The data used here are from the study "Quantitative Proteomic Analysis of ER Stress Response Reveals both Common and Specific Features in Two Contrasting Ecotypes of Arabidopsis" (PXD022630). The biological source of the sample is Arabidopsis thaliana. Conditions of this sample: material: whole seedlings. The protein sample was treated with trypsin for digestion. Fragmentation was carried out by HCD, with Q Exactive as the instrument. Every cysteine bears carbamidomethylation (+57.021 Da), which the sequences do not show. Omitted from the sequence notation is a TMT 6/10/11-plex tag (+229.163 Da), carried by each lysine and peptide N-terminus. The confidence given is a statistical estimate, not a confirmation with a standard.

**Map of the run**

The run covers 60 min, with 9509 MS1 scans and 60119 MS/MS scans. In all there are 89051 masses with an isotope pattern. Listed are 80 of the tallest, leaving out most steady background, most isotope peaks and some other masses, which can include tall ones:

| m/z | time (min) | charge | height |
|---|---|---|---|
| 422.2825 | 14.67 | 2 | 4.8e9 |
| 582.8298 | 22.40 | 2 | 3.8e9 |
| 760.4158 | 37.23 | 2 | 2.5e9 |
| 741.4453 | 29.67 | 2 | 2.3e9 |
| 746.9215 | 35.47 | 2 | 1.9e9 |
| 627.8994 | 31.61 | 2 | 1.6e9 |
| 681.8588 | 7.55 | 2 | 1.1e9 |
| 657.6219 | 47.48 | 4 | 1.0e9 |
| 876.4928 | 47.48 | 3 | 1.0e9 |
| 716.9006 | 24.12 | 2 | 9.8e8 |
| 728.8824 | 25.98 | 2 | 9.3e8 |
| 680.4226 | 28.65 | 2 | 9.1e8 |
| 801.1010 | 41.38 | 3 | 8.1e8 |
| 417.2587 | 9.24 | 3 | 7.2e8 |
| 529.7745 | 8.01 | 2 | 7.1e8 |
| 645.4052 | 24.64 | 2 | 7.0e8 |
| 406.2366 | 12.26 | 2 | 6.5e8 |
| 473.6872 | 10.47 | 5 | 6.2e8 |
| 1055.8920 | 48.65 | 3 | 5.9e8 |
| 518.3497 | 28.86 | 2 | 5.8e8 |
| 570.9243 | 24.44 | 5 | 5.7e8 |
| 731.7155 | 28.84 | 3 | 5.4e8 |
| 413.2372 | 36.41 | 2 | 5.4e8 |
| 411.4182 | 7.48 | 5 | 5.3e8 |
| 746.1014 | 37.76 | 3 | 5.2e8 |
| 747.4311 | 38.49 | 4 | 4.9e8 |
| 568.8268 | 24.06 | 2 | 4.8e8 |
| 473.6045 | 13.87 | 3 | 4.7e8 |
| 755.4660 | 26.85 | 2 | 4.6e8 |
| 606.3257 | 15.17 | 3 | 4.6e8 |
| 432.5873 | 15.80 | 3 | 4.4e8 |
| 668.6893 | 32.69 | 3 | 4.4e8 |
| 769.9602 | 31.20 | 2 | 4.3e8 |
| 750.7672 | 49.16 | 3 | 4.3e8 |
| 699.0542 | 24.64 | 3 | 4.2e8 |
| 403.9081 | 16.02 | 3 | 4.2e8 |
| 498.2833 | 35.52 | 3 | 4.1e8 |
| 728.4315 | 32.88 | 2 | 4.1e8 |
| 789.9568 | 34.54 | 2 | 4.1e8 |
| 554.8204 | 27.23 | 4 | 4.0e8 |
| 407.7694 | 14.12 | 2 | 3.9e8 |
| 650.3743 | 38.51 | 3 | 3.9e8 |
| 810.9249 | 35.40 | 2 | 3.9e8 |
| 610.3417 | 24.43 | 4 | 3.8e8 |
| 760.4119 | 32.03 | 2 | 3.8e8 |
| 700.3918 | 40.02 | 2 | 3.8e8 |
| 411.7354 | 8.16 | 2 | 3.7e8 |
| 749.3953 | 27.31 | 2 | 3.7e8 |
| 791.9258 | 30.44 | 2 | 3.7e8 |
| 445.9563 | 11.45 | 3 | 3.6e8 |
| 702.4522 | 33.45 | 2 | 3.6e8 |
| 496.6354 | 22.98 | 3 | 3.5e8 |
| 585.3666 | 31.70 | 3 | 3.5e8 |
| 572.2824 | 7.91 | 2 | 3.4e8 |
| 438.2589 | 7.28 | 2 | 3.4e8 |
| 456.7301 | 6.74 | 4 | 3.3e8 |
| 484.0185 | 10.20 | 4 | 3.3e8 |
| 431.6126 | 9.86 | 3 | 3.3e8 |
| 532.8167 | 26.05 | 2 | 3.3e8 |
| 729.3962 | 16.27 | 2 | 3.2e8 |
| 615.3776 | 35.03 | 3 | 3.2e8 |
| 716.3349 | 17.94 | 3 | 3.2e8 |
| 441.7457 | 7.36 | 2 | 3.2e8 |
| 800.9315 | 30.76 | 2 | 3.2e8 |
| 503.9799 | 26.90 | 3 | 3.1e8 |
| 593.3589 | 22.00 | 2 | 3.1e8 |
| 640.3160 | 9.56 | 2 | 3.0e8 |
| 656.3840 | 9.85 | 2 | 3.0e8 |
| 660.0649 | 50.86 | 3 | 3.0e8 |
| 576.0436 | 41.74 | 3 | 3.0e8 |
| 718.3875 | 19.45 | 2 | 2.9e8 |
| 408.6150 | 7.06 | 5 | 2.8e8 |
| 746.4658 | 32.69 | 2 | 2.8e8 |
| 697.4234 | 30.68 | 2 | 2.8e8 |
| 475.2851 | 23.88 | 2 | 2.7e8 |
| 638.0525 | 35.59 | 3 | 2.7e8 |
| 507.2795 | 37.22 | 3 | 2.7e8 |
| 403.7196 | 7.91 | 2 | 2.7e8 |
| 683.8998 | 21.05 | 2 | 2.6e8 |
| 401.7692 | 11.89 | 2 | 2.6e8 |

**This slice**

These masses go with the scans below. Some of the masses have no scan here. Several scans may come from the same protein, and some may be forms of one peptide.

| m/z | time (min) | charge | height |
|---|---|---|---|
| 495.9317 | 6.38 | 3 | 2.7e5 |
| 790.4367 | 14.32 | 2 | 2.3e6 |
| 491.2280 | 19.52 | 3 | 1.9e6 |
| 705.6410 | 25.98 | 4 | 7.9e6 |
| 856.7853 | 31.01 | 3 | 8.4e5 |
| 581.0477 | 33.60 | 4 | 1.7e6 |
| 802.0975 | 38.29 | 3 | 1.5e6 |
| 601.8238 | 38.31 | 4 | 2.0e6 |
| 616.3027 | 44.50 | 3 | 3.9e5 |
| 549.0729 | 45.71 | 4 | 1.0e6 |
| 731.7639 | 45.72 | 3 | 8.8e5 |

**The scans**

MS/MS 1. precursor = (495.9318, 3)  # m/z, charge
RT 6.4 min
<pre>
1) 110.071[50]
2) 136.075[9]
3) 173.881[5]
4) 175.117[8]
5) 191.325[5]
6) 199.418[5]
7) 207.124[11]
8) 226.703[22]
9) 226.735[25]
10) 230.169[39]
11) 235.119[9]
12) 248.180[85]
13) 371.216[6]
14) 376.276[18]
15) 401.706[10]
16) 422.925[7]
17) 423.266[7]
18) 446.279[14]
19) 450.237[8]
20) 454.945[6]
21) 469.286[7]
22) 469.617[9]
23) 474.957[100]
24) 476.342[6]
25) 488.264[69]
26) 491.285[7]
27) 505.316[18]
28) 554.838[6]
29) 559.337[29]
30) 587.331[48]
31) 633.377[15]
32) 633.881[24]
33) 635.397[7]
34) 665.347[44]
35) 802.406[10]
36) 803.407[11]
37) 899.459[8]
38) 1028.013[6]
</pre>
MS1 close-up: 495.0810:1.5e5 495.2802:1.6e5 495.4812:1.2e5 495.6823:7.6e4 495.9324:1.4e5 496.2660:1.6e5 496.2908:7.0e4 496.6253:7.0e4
Suggested sequence: SGNVPHCEK
Chance of being right: 0.99
From: PWWP domain-containing protein 2 (PDP2, Q9SF36)
Peak annotations:
- H immonium, 110.071
- cleaved tag, 230.169
- y1, 376.276
- y4^2+, 401.706
- y5^2+, 450.237
- b3, 488.264
- y2, 505.316
- a4, 559.337
- b4, 587.331
- y3, 665.347
- y4, 802.406
- y5, 899.459

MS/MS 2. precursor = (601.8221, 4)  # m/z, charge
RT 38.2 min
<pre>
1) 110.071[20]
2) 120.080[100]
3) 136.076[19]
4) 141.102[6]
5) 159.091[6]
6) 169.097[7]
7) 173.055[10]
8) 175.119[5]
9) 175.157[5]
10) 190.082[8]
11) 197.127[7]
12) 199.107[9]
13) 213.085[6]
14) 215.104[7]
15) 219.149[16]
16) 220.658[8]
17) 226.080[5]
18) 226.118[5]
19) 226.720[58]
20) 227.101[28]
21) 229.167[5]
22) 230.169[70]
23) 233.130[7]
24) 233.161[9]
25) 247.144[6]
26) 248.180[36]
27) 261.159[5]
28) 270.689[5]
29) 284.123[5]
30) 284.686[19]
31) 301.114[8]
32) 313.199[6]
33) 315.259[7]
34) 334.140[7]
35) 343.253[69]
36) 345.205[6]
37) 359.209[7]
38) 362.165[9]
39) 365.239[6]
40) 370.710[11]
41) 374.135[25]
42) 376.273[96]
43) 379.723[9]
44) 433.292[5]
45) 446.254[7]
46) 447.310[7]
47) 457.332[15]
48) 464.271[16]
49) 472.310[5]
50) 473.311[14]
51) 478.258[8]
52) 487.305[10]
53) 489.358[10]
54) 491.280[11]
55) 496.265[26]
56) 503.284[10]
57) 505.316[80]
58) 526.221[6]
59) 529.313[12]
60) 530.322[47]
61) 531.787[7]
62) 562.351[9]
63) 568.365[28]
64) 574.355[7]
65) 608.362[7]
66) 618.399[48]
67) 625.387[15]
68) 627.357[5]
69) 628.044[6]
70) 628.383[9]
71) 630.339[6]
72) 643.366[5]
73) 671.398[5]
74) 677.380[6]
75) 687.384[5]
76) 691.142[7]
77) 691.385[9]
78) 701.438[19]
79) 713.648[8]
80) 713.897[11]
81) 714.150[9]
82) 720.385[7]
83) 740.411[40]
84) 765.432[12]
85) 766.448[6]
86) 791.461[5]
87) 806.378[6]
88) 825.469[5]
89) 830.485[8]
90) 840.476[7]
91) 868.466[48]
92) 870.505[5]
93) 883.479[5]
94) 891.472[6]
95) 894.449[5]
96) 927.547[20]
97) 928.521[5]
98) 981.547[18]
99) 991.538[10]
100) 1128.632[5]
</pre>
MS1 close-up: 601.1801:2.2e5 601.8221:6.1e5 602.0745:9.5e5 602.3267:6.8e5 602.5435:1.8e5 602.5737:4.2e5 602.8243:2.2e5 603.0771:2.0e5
Suggested sequence: LPQGDQLFVDAPEM[Oxidation]IEK
Chance of being right: 0.99
From: Coatomer subunit beta-1 (At4g31480, Q9SV21)
Peak annotations:
- F immonium, 120.080
- AP-28 internal, 141.102
- AP internal, 169.097
- GD internal, 173.055
- PE-28 internal, 199.107
- VD internal, 215.104
- FV-28 internal, 219.149
- PQ internal, 226.118
- PE internal, 227.101
- cleaved tag, 230.169
- LF-28 internal, 233.161
- FV internal, 247.144
- LF internal, 261.159
- DAP internal, 284.123
- QGD internal, 301.114
- a1, 315.259
- b1, 343.253
- FVD internal, 362.165
- PEM[Oxidation] internal, 374.135
- y1, 376.273
- y6-64^2+, 464.271
- y2-18, 487.305
- y6^2+, 496.265
- y2, 505.316
- PQGDQ internal, 526.221
- y7^2+, 531.787
- b3, 568.365
- b4-17, 608.362
- y3, 618.399
- b4, 625.387
- y4-64, 701.438
- b5, 740.411
- y4, 765.432
- y4 M+1, 766.448
- y5-64, 830.485
- a6, 840.476
- b6, 868.466
- b7, 981.547
- y6, 991.538
- b8, 1128.632

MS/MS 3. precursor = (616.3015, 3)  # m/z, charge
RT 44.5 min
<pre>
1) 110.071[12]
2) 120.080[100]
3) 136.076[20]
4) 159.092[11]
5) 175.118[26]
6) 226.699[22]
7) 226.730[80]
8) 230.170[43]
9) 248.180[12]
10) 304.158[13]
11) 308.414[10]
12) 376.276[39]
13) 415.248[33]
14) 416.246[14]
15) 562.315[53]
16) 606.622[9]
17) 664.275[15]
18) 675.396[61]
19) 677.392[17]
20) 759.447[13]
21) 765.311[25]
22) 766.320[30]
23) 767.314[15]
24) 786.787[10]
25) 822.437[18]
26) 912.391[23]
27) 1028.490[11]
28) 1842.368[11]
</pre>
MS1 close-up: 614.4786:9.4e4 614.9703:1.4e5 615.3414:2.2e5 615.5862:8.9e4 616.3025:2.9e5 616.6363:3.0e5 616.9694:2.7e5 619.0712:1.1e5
Suggested sequence: NAFLM[Oxidation]LFTCAEER
Chance of being right: 0.99
From: Coatomer subunit beta-1 (At4g31480, Q9SV21) (or a close relative)
Peak annotations:
- F immonium, 120.080
- y1, 175.118
- cleaved tag, 230.170
- y2, 304.158
- b2, 415.248
- b2 M+1, 416.246
- b3, 562.315
- y5, 664.275
- b4, 675.396
- y6, 765.311
- b5, 822.437
- y7, 912.391

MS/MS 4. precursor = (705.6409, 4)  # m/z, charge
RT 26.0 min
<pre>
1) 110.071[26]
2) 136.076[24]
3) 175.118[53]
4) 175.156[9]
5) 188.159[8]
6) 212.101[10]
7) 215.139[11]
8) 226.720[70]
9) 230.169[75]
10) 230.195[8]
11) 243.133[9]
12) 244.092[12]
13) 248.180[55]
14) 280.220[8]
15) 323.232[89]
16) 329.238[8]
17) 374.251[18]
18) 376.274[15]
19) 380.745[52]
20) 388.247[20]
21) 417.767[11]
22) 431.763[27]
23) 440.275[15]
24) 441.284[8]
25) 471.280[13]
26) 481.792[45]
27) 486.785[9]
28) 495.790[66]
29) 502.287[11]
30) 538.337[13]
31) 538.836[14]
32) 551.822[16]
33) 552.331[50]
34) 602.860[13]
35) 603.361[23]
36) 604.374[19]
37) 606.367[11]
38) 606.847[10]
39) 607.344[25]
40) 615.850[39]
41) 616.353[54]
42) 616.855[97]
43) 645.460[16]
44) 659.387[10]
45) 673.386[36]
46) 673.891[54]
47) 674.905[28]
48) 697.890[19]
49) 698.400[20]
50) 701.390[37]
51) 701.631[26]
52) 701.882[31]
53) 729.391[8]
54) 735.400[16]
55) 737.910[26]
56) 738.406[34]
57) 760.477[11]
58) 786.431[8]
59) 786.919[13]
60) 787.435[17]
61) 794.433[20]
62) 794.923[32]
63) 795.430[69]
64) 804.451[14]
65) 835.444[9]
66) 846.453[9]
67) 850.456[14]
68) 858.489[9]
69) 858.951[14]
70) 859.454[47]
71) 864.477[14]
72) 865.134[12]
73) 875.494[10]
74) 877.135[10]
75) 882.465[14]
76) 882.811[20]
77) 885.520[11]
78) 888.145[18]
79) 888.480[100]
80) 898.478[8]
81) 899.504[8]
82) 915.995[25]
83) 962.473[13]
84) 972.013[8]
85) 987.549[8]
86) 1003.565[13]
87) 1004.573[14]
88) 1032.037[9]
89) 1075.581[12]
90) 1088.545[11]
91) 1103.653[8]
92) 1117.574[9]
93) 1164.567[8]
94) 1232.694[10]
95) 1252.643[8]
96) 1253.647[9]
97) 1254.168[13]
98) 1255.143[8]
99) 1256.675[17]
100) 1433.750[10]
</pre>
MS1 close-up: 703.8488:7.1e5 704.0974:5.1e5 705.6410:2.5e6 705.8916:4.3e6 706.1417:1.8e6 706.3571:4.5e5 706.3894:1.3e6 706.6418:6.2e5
Suggested sequence: KGMSQLELEDQVQDDLKR
Chance of being right: 0.99
From: Coatomer subunit beta-1 (At4g31480, Q9SV21) (or a close relative)
Peak annotations:
- y1, 175.118
- LE-28 internal, 215.139
- cleaved tag, 230.169
- LE internal, 243.133
- DQ internal, 244.092
- y3^2+, 323.232
- y4^2+, 380.745
- b3^2+, 388.247
- b4^2+, 431.763
- b5-18^2+, 486.785
- b5^2+, 495.790
- y6^2+, 502.287
- y7^2+, 551.822
- b6^2+, 552.331
- y8-18^2+, 606.847
- y8-17^2+, 607.344
- y8^2+, 615.850
- y8^2+ M+1, 616.353
- b7^2+, 616.855
- y3, 645.460
- b8^2+, 673.386
- b8^2+ M+1, 673.891
- prec-17^4+, 701.390
- prec-17^4+ M+1, 701.631
- prec-17^4+ M+2, 701.882
- b9-17^2+, 729.391
- b9^2+, 737.910
- b9^2+ M+1, 738.406
- y4, 760.477
- b10-18^2+, 786.431
- b10-17^2+, 786.919
- y11^2+, 794.433
- y11^2+ M+1, 794.923
- b10^2+, 795.430
- b11-18^2+, 850.456
- y5-17, 858.489
- y12^2+, 858.951
- b11^2+, 859.454
- y5, 875.494
- b17^3+, 882.465
- b17^3+ M+1, 882.811
- y6, 1003.565
- y6 M+1, 1004.573
- y16^2+, 1088.545
- b6, 1103.653
- b7, 1232.694

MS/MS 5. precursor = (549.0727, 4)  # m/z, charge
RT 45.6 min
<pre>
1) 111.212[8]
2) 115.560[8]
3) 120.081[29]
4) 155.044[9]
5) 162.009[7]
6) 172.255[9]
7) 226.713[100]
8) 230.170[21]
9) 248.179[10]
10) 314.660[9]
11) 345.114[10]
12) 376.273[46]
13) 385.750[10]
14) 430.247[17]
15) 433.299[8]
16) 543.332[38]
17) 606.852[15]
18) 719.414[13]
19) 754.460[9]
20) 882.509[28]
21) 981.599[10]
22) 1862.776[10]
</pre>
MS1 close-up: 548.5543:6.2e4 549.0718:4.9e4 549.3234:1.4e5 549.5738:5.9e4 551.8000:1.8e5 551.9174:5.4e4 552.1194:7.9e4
Suggested sequence: EALPIEVPPLSVDEVK
Chance of being right: 0.90
From: PTI1-like tyrosine-protein kinase 2 (PTI12, O49339)
Peak annotations:
- cleaved tag, 230.170
- y1, 376.273
- b2, 430.247
- b3, 543.332
- y9^2+, 606.852
- y4, 719.414
- b6, 882.509

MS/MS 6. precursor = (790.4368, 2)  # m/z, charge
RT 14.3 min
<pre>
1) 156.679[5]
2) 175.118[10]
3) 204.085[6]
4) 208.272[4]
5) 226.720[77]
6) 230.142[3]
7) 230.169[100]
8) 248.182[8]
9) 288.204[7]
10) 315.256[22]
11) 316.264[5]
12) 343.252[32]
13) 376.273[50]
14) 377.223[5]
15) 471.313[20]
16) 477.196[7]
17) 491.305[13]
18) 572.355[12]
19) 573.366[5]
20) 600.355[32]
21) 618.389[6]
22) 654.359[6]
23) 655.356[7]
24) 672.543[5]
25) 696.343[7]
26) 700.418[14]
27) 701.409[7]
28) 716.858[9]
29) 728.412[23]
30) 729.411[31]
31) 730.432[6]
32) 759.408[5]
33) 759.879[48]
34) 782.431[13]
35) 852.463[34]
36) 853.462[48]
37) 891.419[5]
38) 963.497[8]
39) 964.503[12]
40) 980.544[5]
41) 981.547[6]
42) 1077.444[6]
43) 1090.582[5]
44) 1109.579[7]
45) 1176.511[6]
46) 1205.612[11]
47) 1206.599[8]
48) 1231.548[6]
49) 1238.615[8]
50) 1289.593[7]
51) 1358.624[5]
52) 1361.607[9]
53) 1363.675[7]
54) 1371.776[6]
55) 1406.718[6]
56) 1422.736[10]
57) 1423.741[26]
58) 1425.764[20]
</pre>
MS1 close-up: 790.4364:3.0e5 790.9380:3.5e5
Suggested sequence: LQEQPTYDK
Chance of being right: 0.99
From: Translationally-controlled tumor protein 1 (TCTP1, P31265)
Peak annotations:
- cleaved tag, 230.169
- a1, 315.256
- a1 M+1, 316.264
- b1, 343.252
- y1, 376.273
- b2, 471.313
- PTYD internal, 477.196
- y2, 491.305
- a3, 572.355
- a3 M+1, 573.366
- b3, 600.355
- y3, 654.359
- a4, 700.418
- b4, 728.412
- y5, 852.463
- y6-17, 963.497
- y6, 980.544
- y6 M+1, 981.547
- y7, 1109.579

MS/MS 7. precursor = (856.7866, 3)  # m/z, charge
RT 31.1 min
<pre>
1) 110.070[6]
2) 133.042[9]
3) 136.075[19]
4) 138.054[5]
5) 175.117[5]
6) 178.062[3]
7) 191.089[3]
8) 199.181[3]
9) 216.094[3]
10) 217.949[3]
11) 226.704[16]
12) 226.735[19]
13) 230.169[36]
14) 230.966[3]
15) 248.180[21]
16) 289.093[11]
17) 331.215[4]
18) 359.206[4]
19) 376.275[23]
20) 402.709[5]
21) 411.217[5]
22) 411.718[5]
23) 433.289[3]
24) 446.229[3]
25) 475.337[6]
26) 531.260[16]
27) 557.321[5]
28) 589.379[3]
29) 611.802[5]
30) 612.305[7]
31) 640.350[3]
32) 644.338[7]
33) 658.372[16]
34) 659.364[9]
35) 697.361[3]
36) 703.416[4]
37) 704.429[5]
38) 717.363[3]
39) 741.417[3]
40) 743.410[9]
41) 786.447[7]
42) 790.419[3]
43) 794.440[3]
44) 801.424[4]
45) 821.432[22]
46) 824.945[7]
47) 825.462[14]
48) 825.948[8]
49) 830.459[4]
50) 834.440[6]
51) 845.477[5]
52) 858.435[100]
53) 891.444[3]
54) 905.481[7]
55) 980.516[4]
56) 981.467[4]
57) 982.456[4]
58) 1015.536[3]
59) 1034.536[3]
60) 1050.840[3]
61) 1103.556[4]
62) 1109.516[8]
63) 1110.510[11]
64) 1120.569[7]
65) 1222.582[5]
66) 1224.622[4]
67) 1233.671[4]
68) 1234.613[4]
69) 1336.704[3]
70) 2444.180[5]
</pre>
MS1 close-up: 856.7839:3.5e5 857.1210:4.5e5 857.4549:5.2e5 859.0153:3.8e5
Suggested sequence: AAANTYCQLLLSQSDNNVK
Chance of being right: 0.99
From: Coatomer subunit beta-1 (At4g31480, Q9SV21) (or a close relative)
Peak annotations:
- C(cam) immonium, 133.042
- Y immonium, 136.075
- cleaved tag, 230.169
- y1, 376.275
- y2, 475.337
- b4, 557.321
- y3, 589.379
- b5-18, 640.350
- b5, 658.372
- b5 M+1, 659.364
- y4, 703.416
- y12^2+, 794.440
- y5-17, 801.424
- b6, 821.432
- y6, 905.481
- b7, 981.467
- b7 M+1, 982.456
- y7-18, 1015.536
- y8-17, 1103.556
- b8, 1109.516
- y8, 1120.569
- b9, 1222.582
- y9, 1233.671

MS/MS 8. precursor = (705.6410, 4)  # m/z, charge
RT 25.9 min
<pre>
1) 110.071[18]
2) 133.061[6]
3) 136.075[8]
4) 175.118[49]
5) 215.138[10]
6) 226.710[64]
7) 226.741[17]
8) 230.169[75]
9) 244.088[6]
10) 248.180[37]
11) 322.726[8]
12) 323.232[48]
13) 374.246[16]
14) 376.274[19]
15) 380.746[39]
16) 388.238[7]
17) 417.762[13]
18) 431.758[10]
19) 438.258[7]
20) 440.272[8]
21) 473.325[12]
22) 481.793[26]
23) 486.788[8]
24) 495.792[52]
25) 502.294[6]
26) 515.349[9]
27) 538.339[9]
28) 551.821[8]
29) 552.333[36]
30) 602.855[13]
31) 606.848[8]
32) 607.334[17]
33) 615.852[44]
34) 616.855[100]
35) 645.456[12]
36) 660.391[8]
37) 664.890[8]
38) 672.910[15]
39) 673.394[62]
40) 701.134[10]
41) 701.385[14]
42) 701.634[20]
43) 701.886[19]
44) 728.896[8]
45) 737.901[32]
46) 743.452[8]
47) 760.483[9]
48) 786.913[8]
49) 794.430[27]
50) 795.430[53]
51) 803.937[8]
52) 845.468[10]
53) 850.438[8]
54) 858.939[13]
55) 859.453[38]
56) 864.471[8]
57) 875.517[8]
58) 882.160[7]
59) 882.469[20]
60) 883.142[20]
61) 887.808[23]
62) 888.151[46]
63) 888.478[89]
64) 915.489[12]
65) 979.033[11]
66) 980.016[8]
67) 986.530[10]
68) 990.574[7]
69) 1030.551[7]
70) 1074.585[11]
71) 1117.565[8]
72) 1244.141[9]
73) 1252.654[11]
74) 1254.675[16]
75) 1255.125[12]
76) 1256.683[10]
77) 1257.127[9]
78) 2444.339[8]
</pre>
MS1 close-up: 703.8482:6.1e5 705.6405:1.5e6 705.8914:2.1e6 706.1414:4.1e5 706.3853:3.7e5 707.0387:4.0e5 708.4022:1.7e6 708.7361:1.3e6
The same precursor as scan 4 and at about the same time. Recurring here: that scan's y3^2+, y4, y4^2+, y6^2+, y7^2+, y8^2+, y11^2+ and y12^2+.
Suggested sequence: KGMSQLELEDQVQDDLKR
Chance of being right: 0.99
From: Coatomer subunit beta-1 (At4g31480, Q9SV21) (or a close relative)
Peak annotations:
- y1, 175.118
- cleaved tag, 230.169
- DQ internal, 244.088
- b2^2+, 322.726
- y3^2+, 323.232
- y4^2+, 380.746
- b4^2+, 431.758
- y5^2+, 438.258
- b5-18^2+, 486.788
- b5^2+, 495.792
- y6^2+, 502.294
- y2-17, 515.349
- y7^2+, 551.821
- b6^2+, 552.333
- y8-18^2+, 606.848
- y8-17^2+, 607.334
- y8^2+, 615.852
- b7^2+, 616.855
- y3, 645.456
- b8-17^2+, 664.890
- b8^2+, 673.394
- prec-18^4+, 701.134
- prec-17^4+, 701.385
- prec-17^4+ M+1, 701.634
- prec-17^4+ M+2, 701.886
- y4-17, 743.452
- y4, 760.483
- b10-17^2+, 786.913
- y11^2+, 794.430
- b10^2+, 795.430
- y12^2+, 858.939
- b11^2+, 859.453
- y5, 875.517
- b17^3+, 882.469
- y13^2+, 915.489
- y6-17, 986.530
- b5, 990.574

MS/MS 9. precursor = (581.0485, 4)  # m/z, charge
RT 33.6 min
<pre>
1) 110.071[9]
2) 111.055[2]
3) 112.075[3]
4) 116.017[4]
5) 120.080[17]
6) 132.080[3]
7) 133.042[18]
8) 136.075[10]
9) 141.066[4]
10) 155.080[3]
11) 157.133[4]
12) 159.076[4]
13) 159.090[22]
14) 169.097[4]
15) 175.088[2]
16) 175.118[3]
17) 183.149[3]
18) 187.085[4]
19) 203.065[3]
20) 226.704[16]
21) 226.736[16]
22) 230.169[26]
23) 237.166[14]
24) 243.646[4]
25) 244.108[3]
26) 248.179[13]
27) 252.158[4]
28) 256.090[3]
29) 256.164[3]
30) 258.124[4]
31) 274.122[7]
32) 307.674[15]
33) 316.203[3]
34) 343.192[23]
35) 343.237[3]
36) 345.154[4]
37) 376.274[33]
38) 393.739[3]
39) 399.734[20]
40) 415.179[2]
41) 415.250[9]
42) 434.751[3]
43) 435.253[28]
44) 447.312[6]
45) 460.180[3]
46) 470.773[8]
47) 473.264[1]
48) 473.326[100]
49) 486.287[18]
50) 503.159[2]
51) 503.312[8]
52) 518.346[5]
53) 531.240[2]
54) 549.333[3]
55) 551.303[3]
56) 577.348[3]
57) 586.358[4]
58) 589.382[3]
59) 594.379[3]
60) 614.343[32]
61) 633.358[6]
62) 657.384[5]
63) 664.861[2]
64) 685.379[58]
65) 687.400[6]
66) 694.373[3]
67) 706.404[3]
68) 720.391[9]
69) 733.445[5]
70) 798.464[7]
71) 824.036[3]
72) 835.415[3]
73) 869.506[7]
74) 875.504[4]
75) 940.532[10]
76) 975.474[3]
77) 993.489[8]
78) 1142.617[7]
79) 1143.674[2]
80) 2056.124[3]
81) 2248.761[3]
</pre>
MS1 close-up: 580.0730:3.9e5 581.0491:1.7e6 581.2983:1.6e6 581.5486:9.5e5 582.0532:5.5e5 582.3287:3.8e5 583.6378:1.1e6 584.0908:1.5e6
Suggested sequence: AGGAQAIAAMAWGTDSCPK
Chance of being right: 0.99
From: Histidinol dehydrogenase, chloroplastic (HISN8, Q9C5U8)
Peak annotations:
- C(cam) immonium, 133.042
- GT-18 internal, 141.066
- GT internal, 159.076
- W immonium, 159.090
- DS internal, 203.065
- cleaved tag, 230.169
- y2^2+, 237.166
- WG internal, 244.108
- AIA internal, 256.164
- AW internal, 258.124
- AAM internal, 274.122
- WGT internal, 345.154
- y1, 376.274
- b3, 415.250
- WGTD internal, 460.180
- y2, 473.326
- b4, 486.287
- a5, 586.358
- b5, 614.343
- y3, 633.358
- a6, 657.384
- b6, 685.379
- y4, 720.391
- b7, 798.464
- y5, 835.415
- b8, 869.506
- b9, 940.532
- y7-18, 975.474
- y7, 993.489
- b11, 1142.617

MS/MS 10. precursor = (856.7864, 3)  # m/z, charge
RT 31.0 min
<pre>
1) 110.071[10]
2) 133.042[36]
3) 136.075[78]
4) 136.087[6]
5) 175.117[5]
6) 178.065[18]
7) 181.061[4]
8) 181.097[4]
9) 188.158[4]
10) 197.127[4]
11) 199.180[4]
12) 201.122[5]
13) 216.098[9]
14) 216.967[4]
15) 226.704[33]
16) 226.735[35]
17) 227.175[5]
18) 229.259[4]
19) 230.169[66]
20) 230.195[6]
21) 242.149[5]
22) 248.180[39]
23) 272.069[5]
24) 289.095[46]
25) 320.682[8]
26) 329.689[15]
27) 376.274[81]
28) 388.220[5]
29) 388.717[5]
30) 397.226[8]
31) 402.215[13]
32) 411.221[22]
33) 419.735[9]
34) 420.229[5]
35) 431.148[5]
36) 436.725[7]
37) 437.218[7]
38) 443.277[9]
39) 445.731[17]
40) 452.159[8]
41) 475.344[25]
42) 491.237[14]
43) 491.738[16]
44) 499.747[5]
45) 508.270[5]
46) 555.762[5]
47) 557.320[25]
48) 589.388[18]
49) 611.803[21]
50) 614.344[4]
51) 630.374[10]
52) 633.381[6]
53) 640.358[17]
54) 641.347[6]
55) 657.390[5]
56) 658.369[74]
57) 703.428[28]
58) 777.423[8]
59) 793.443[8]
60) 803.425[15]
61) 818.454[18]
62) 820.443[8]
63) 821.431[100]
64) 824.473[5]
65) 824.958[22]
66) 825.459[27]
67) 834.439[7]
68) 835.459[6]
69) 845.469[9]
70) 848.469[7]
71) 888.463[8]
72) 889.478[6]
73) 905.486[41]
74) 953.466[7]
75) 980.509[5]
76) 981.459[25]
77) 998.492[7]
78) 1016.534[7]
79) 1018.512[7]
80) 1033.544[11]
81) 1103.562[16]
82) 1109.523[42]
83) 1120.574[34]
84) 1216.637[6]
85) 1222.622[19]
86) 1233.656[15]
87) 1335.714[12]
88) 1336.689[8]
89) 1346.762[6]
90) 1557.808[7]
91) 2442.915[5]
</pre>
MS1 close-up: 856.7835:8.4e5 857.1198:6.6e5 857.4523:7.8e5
The same precursor as scan 7 and at about the same time. The peaks in common include that scan's b8, y1, y2, y3, y4, y6, y8 and y9.
Suggested sequence: AAANTYCQLLLSQSDNNVK
Chance of being right: 0.99
From: Coatomer subunit beta-1 (At4g31480, Q9SV21) (or a close relative)
Peak annotations:
- C(cam) immonium, 133.042
- Y immonium, 136.075
- LL-28 internal, 199.180
- LS internal, 201.122
- NT internal, 216.098
- LL internal, 227.175
- cleaved tag, 230.169
- QL internal, 242.149
- CQ internal, 289.095
- y1, 376.274
- SDNN internal, 431.148
- b3, 443.277
- YCQ internal, 452.159
- y2, 475.344
- y7-18^2+, 508.270
- b4, 557.320
- y3, 589.388
- a5, 630.374
- b5-18, 640.358
- b5-17, 641.347
- b5, 658.369
- y4, 703.428
- a6, 793.443
- b6-18, 803.425
- y5, 818.454
- b6, 821.431
- y6-17, 888.463
- y6-17 M+1, 889.478
- y6, 905.486
- a7, 953.466
- b7, 981.459
- y7-17, 1016.534
- y7, 1033.544
- y8-17, 1103.562
- b8, 1109.523
- y8, 1120.574
- y9-17, 1216.637
- b9, 1222.622
- y9, 1233.656
- y10, 1346.762

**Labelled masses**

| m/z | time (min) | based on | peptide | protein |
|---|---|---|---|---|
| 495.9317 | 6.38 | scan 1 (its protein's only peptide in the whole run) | SGNVPHCEK | PDP2 (rests on one peptide) |
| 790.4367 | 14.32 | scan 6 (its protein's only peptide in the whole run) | LQEQPTYDK | TCTP1 (rests on one peptide) |
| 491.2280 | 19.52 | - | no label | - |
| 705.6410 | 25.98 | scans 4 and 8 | KGMSQLELEDQVQDDLKR | At4g31480 (or a close relative) |
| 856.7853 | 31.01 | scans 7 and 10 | AAANTYCQLLLSQSDNNVK | At4g31480 (or a close relative) |
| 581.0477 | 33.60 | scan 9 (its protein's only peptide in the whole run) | AGGAQAIAAMAWGTDSCPK | HISN8 (rests on one peptide) |
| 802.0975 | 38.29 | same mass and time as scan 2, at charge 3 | LPQGDQLFVDAPEM[Oxidation]IEK | At4g31480 |
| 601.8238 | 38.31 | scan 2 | LPQGDQLFVDAPEM[Oxidation]IEK | At4g31480 |
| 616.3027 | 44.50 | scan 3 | NAFLM[Oxidation]LFTCAEER | At4g31480 (or a close relative) |
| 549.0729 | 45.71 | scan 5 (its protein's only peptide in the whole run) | EALPIEVPPLSVDEVK | PTI12 (rests on one peptide) |
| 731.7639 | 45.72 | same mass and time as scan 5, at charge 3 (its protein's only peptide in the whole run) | EALPIEVPPLSVDEVK | PTI12 (rests on one peptide) |

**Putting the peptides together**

- Scans 2, 3, 4, 7, 8 and 10: 4 peptides of Coatomer subunit beta-1 (At4g31480, Q9SV21). These scans cover residues 161-177, 190-202, 278-296 and 682-699 of its 948 residues. 3 of the peptides could also come from a close relative.